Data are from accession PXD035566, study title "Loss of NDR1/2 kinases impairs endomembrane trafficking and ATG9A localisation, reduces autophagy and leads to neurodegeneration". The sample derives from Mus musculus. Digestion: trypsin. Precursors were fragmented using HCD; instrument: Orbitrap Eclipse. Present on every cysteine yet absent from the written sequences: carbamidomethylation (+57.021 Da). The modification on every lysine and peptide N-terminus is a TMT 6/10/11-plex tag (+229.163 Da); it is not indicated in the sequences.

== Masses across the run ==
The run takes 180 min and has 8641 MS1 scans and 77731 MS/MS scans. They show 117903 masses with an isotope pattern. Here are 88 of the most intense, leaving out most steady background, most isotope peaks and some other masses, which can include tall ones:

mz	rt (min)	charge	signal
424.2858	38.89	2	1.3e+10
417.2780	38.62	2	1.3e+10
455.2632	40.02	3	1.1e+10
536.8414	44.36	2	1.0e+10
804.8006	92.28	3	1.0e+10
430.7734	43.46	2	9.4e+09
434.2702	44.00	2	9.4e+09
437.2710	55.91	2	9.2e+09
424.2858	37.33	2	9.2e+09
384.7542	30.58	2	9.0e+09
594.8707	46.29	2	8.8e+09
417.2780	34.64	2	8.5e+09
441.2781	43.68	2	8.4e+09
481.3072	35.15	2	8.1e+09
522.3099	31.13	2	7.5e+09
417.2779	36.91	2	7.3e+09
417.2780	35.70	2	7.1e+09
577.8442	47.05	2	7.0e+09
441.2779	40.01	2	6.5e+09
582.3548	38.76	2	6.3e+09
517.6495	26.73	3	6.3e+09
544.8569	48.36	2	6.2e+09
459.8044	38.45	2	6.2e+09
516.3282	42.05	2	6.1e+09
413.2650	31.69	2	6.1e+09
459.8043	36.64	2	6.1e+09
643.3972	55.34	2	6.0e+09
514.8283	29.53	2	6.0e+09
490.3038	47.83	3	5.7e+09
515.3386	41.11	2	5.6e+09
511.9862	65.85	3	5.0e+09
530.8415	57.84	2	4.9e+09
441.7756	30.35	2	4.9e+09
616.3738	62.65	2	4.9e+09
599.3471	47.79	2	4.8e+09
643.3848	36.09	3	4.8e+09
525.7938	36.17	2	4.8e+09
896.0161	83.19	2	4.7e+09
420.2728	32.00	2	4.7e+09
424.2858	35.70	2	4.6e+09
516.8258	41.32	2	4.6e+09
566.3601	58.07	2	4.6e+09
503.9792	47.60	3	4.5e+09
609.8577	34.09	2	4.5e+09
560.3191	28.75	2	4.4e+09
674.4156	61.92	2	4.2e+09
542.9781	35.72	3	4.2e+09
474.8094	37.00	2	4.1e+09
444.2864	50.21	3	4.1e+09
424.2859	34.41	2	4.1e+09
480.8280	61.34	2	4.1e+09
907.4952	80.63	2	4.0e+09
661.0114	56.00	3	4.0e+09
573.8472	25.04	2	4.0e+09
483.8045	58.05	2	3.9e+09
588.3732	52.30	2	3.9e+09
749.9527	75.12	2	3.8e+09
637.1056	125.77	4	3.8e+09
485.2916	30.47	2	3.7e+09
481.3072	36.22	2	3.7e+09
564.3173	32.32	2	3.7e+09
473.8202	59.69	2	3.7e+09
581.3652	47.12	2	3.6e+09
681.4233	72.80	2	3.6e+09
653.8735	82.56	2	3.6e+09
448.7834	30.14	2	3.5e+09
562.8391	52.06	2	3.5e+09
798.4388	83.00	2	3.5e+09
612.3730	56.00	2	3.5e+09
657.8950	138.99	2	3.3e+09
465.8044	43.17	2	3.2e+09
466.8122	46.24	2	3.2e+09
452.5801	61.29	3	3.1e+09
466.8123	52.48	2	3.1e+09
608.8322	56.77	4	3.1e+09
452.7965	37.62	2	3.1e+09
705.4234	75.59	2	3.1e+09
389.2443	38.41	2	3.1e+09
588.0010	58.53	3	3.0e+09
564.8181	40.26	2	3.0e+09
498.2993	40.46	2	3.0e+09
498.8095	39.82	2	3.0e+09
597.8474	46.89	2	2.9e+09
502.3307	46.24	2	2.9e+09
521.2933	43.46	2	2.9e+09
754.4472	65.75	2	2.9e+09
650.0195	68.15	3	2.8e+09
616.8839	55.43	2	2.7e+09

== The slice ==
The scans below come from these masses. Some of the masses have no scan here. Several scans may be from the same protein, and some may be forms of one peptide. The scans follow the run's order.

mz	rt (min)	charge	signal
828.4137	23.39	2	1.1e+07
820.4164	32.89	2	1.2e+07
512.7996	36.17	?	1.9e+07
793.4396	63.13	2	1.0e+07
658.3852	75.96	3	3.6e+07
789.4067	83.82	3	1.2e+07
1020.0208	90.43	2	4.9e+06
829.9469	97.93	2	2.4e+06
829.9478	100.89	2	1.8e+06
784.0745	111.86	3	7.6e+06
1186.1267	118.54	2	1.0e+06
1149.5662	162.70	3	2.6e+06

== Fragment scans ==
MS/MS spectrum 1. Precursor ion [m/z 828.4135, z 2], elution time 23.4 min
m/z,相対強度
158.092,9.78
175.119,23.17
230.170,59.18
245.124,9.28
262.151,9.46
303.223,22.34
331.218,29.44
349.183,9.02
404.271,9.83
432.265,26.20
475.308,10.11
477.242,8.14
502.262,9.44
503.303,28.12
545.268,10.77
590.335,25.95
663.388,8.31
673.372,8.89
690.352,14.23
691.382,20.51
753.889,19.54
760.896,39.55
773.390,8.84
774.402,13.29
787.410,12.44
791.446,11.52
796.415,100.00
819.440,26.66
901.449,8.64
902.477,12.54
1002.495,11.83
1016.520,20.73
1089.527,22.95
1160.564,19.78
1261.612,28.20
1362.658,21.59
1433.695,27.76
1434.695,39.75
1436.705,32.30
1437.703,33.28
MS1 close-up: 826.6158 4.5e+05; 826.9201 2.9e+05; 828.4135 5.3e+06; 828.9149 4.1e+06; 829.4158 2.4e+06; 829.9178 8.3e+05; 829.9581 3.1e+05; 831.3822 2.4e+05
Match: TTASTQM[Oxidation]NVQSSR
Confidence in the match: 0.99
Peak annotations: y1-NH3+ 158.092, y1+ 175.119, cleaved tag 230.170, y2-NH3+ 245.124, y2+ 262.151, a1+ 303.223, b1+ 331.218, y3+ 349.183, a2+ 404.271, b2+ 432.265, a3+ 475.308, y4+ 477.242, b3+ 503.303, b4+ 590.335, a5+ 663.388, b5-H2O+ 673.372, y6+ 690.352, b5+ 691.382, y7-CH4SO+ 773.390, a6+ 791.446, parent-CH4SO++ 796.415, b6+ 819.440, y8-CH4SO+ 901.449, b7-CH4SO+ 902.477, y9-CH4SO+ 1002.495, b8-CH4SO+ 1016.520, y10-CH4SO+ 1089.527, y11-CH4SO+ 1160.564, y12-CH4SO+ 1261.612

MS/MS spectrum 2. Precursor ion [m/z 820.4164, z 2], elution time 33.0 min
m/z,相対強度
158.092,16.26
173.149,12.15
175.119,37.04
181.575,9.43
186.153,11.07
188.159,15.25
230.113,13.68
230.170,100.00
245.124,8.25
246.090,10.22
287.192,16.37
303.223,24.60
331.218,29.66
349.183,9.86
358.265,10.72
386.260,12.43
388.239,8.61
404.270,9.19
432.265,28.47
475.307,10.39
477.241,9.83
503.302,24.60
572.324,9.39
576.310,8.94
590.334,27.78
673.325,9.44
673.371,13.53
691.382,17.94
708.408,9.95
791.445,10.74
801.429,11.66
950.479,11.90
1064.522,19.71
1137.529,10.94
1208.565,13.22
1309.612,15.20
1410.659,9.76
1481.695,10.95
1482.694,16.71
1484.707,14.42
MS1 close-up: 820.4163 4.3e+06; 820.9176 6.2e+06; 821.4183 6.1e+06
Relative to scan 1, the neutral mass is about 15.99 Da lighter. Shared peaks include that scan's b1+, b2+, b3+, b4+, b5+, y1+, y3+ and y4+.
Match: TTASTQMNVQSSR
Confidence in the match: 0.99
Peak annotations: y1-NH3+ 158.092, y1+ 175.119, int TQ 230.113, cleaved tag 230.170, y2-NH3+ 245.124, int MN 246.090, a1+ 303.223, b1+ 331.218, y3+ 349.183, a2+ 404.270, b2+ 432.265, a3+ 475.307, y4+ 477.241, b3+ 503.302, b4-H2O+ 572.324, y5+ 576.310, b4+ 590.334, y6-NH3+ 673.325, b5-H2O+ 673.371, b5+ 691.382, b6-H2O+ 801.429, b7+ 950.479, b8+ 1064.522, y10+ 1137.529, y11+ 1208.565, y12+ 1309.612

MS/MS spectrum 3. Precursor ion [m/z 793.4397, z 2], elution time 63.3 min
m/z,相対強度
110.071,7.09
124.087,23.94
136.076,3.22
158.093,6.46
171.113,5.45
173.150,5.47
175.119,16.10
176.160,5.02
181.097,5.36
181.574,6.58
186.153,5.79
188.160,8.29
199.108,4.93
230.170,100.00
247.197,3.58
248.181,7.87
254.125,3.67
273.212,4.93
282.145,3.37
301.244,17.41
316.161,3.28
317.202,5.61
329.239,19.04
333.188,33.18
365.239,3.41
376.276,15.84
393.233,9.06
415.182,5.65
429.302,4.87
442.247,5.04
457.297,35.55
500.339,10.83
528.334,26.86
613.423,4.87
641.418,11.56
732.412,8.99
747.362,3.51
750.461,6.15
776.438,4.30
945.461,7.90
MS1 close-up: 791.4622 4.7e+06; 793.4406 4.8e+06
Match: VQALPTPTTN[Deamidated]GTR
Confidence in the match: 0.98
Peak annotations: y1-NH3+ 158.093, int PT-CO 171.113, y1+ 175.119, int PT-H2O 181.097, int PT 199.108, cleaved tag 230.170, a1+ 301.244, y3-NH3+ 316.161, b1+ 329.239, y3+ 333.188, int PTTN[Deamidated] 415.182, a2+ 429.302, b2+ 457.297, a3+ 500.339, b3+ 528.334, a4+ 613.423, b4+ 641.418, y7+ 747.362, y9+ 945.461

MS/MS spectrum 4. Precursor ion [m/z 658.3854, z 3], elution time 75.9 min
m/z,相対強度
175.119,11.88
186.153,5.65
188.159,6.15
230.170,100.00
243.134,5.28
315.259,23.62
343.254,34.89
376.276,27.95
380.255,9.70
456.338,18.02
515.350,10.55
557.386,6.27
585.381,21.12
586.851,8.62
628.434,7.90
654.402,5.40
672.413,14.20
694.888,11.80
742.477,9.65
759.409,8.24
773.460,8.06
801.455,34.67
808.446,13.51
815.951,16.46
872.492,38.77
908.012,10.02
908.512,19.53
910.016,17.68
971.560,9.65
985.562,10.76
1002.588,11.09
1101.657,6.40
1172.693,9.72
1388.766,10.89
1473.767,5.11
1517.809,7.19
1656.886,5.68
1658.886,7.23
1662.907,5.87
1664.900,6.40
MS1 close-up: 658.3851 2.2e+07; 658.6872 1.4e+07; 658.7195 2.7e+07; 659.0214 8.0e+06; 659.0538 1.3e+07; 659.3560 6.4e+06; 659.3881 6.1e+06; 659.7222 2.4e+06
Match: LLESEAVNENLRK
Confidence in the match: 0.99
Peak annotations: cleaved tag 230.170, int LE 243.134, a1+ 315.259, b1+ 343.254, y1+ 376.276, y4++ 380.255, b2+ 456.338, y2-NH3+ 515.350, a3+ 557.386, b3+ 585.381, y8++ 586.851, y3-NH3+ 628.434, b4-H2O+ 654.402, b4+ 672.413, y10++ 694.888, y4-NH3+ 742.477, y11++ 759.409, a5+ 773.460, b5+ 801.455, y12++ 815.951, b6+ 872.492, b7+ 971.560, y6-NH3+ 985.562, y6+ 1002.588, y7+ 1101.657, y8+ 1172.693, y10+ 1388.766, y11+ 1517.809

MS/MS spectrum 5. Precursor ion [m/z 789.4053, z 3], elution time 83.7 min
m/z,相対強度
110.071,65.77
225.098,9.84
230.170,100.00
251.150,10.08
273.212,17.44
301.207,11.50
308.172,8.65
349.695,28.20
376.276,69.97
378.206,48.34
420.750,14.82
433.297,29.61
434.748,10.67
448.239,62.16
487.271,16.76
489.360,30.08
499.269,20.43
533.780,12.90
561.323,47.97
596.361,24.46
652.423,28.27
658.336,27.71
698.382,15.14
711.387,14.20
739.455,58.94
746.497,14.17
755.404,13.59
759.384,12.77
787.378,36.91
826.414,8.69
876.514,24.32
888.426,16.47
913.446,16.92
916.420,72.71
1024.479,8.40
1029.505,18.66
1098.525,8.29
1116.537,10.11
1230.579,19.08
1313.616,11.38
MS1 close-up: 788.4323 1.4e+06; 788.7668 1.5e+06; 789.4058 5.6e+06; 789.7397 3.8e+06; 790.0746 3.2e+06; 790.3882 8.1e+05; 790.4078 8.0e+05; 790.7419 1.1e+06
Match: AGEGNEEISNM[Oxidation]IHSYIK
Confidence in the match: 0.99
Peak annotations: immonium H 110.071, int HS 225.098, cleaved tag 230.170, int IH 251.150, a1+ 273.212, b1+ 301.207, y1+ 376.276, b3+ 487.271, y2+ 489.360, y3+ 652.423, b5+ 658.336, y4+ 739.455, a6+ 759.384, b6+ 787.378, y5+ 876.514, a7+ 888.426, b7+ 916.420, b8+ 1029.505, b9-H2O+ 1098.525, b9+ 1116.537, b10+ 1230.579, b11-CH4SO+ 1313.616

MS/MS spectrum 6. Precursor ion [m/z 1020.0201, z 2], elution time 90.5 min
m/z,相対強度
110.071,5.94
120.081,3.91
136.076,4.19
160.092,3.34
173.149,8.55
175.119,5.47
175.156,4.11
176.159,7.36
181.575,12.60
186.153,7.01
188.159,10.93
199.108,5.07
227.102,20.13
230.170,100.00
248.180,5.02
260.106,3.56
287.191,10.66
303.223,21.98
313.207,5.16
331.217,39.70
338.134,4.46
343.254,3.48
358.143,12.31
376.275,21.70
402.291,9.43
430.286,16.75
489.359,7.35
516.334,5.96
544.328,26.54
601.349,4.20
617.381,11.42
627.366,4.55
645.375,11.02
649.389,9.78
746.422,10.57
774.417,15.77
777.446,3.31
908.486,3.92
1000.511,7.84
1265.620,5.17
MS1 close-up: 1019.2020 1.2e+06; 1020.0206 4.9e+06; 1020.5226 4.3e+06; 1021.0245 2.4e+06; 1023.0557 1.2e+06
Match: TVNTEPEMMQCLK
Confidence in the match: 0.99
Peak annotations: int EP-CO 199.108, int EP 227.102, cleaved tag 230.170, int MQ 260.106, a1+ 303.223, b1+ 331.217, int PEM 358.143, y1+ 376.275, a2+ 402.291, b2+ 430.286, y2+ 489.359, a3+ 516.334, b3+ 544.328, a4+ 617.381, b4-H2O+ 627.366, b4+ 645.375, y3+ 649.389, a5+ 746.422, b5+ 774.417, y4+ 777.446, y5+ 908.486, b7+ 1000.511, y8+ 1265.620

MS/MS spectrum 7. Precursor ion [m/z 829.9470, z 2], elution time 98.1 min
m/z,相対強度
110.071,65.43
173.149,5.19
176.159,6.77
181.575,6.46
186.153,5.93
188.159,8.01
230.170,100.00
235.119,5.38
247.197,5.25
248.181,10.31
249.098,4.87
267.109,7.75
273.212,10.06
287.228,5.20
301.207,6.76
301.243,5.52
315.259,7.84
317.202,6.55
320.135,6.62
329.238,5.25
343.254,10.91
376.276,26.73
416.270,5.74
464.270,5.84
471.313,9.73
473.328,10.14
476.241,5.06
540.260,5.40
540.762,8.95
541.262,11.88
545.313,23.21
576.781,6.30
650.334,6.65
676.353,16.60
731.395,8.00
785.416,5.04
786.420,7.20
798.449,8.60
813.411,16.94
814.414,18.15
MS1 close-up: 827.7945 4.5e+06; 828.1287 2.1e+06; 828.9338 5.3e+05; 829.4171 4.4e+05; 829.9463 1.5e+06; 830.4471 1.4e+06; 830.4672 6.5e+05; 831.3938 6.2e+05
Match: LQMELM[Oxidation]EYK
Confidence in the match: 0.85
Peak annotations: cleaved tag 230.170, a1+ 315.259, b1+ 343.254, y1+ 376.276, b2+ 471.313, b4+ 731.395

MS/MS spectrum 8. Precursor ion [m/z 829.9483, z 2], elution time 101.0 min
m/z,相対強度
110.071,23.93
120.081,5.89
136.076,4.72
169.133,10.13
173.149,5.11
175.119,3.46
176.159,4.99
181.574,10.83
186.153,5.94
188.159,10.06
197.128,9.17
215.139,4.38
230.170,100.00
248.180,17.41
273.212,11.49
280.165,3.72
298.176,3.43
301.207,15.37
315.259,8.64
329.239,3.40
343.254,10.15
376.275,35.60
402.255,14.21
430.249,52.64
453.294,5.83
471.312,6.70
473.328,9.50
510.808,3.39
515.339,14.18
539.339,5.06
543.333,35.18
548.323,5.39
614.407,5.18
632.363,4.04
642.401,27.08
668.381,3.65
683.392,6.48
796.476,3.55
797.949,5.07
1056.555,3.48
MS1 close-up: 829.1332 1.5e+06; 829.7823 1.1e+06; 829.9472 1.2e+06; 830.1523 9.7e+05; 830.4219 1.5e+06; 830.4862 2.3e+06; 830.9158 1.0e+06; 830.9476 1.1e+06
Same precursor as scan 7, but 3 min later. A modification may sit on another residue here, which would move the fragments between the two sites. Shared peaks include that scan's b1+, b2+ and y1+.
Match: LQM[Oxidation]ELMEYK
Confidence in the match: 0.65
Not ruled out: LQMELM[Oxidation]EYK [0.35]
Positional isomers that this scan does not fully resolve.
Peak annotations, taking the likeliest candidate: immonium Y 136.076, cleaved tag 230.170, a1+ 315.259, b1+ 343.254, y1+ 376.275, b2+ 471.312, y2+ 539.339, y3+ 668.381, b4-CH4SO+ 683.392, b5-CH4SO+ 796.476, parent-CH4SO++ 797.949, b7-CH4SO+ 1056.555

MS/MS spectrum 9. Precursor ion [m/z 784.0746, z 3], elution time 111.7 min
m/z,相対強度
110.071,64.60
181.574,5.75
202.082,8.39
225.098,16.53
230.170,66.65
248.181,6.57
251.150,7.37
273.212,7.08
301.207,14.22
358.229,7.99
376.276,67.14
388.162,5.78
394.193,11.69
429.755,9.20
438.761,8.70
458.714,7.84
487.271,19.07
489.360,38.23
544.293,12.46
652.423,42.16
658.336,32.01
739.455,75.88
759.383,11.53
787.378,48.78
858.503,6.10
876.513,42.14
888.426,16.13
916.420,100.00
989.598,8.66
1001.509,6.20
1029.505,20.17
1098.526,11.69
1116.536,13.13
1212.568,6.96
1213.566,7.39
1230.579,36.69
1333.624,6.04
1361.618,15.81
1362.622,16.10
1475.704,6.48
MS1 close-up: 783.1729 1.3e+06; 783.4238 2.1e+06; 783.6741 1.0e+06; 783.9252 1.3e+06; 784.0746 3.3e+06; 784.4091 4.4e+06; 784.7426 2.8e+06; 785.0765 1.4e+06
Relative to scan 5, this peptide measures about 15.99 Da lighter. The peaks in common include that scan's b8+, b9+, b10+, y1+, y2+, y3+, y4+ and y5+.
Match: AGEGNEEISNMIHSYIK
Confidence in the match: 0.99
Peak annotations: immonium H 110.071, int SN 202.082, int HS 225.098, cleaved tag 230.170, int IH 251.150, a1+ 273.212, b1+ 301.207, b2+ 358.229, y1+ 376.276, int HSY 388.162, y5-H2O++ 429.755, y5++ 438.761, b3+ 487.271, y2+ 489.360, b4+ 544.293, y3+ 652.423, b5+ 658.336, y4+ 739.455, a6+ 759.383, b6+ 787.378, y5-H2O+ 858.503, y5+ 876.513, a7+ 888.426, b7+ 916.420, y6+ 989.598, a8+ 1001.509, b8+ 1029.505, b9-H2O+ 1098.526, b9+ 1116.536, b10-H2O+ 1212.568, b10-H2O+ isotope 1213.566, b10+ 1230.579, a11+ 1333.624, b11+ 1361.618, b11+ isotope 1362.622

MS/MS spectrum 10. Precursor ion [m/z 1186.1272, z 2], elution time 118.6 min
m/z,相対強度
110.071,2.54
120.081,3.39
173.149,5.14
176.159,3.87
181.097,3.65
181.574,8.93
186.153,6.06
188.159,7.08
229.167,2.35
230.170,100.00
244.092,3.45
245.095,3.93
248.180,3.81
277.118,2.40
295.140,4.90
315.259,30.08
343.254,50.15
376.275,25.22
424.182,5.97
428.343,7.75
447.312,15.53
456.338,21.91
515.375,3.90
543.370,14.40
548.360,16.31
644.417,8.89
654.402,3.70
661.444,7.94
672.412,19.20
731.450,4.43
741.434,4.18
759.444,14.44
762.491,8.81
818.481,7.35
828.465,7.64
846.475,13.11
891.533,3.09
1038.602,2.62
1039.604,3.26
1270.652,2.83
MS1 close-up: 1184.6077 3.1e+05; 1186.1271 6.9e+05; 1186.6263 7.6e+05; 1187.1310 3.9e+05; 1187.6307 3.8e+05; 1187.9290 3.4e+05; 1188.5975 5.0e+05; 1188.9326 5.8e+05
Match: LISESSPM[Oxidation]NEFETLTAK
Confidence in the match: 0.99
Peak annotations: immonium F 120.081, cleaved tag 230.170, int NE 244.092, int PM[Oxidation] 245.095, int EF 277.118, a1+ 315.259, b1+ 343.254, y1+ 376.275, a2+ 428.343, y2+ 447.312, b2+ 456.338, a3+ 515.375, b3+ 543.370, y3+ 548.360, y4-NH3+ 644.417, b4-H2O+ 654.402, y4+ 661.444, b4+ 672.412, a5+ 731.450, b5-H2O+ 741.434, b5+ 759.444, y5+ 762.491, a6+ 818.481, b6-H2O+ 828.465, b6+ 846.475, y6+ 891.533, y7+ 1038.602, y7+ isotope 1039.604

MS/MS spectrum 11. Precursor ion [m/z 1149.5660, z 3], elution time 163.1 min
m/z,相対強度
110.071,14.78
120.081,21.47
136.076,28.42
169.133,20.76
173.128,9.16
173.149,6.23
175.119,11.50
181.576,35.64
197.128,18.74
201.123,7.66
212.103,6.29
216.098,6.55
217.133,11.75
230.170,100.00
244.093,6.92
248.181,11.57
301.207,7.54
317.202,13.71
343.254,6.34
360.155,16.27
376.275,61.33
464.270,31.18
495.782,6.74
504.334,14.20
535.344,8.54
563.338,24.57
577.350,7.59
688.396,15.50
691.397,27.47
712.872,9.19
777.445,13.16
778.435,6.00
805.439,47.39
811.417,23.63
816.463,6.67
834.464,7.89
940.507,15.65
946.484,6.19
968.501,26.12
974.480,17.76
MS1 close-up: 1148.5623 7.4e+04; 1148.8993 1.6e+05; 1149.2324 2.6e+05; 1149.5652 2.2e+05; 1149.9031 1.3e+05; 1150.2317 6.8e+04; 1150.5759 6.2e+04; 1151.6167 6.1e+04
Match: AFTFDYVFDIDSQQEQIYTQCIEK
Confidence in the match: 0.60
Peak annotations: immonium F 120.081, immonium Y 136.076, cleaved tag 230.170, b1+ 301.207, y1+ 376.275, y4+ 778.435, b5+ 811.417, a6+ 946.484, b6+ 974.480

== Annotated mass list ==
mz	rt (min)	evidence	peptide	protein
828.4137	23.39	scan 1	TTASTQM[Oxidation]NVQSSR	Kif21a (or a close relative)
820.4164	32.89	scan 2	TTASTQMNVQSSR	Kif21a (or a close relative)
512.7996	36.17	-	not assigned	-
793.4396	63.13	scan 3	VQALPTPTTN[Deamidated]GTR	Kif21a
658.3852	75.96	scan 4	LLESEAVNENLRK	Kif21a
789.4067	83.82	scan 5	AGEGNEEISNM[Oxidation]IHSYIK	Kif21a
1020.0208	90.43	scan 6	TVNTEPEMMQCLK	Kif21a
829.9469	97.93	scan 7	LQMELM[Oxidation]EYK	Kif21a (or a close relative)
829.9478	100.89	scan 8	LQM[Oxidation]ELMEYK (site uncertain)	Kif21a (or a close relative)
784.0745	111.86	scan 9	AGEGNEEISNMIHSYIK	Kif21a
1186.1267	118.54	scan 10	LISESSPM[Oxidation]NEFETLTAK	Kif21a
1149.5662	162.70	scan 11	AFTFDYVFDIDSQQEQIYTQCIEK (uncertain)	Kif21a, if the peptide is right

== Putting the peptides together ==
- Scans 1, 2, 3, 4, 5, 6, 7, 8, 9 and 10: 7 peptides of Kinesin-like protein KIF21A (Kif21a, Q9QXL2). These scans cover residues 194-206, 213-225, 253-269, 396-404, 468-484, 493-505 and 891-903 of its 1672 residues. 2 of the peptides could also come from a close relative. Scan 11 may belong here too.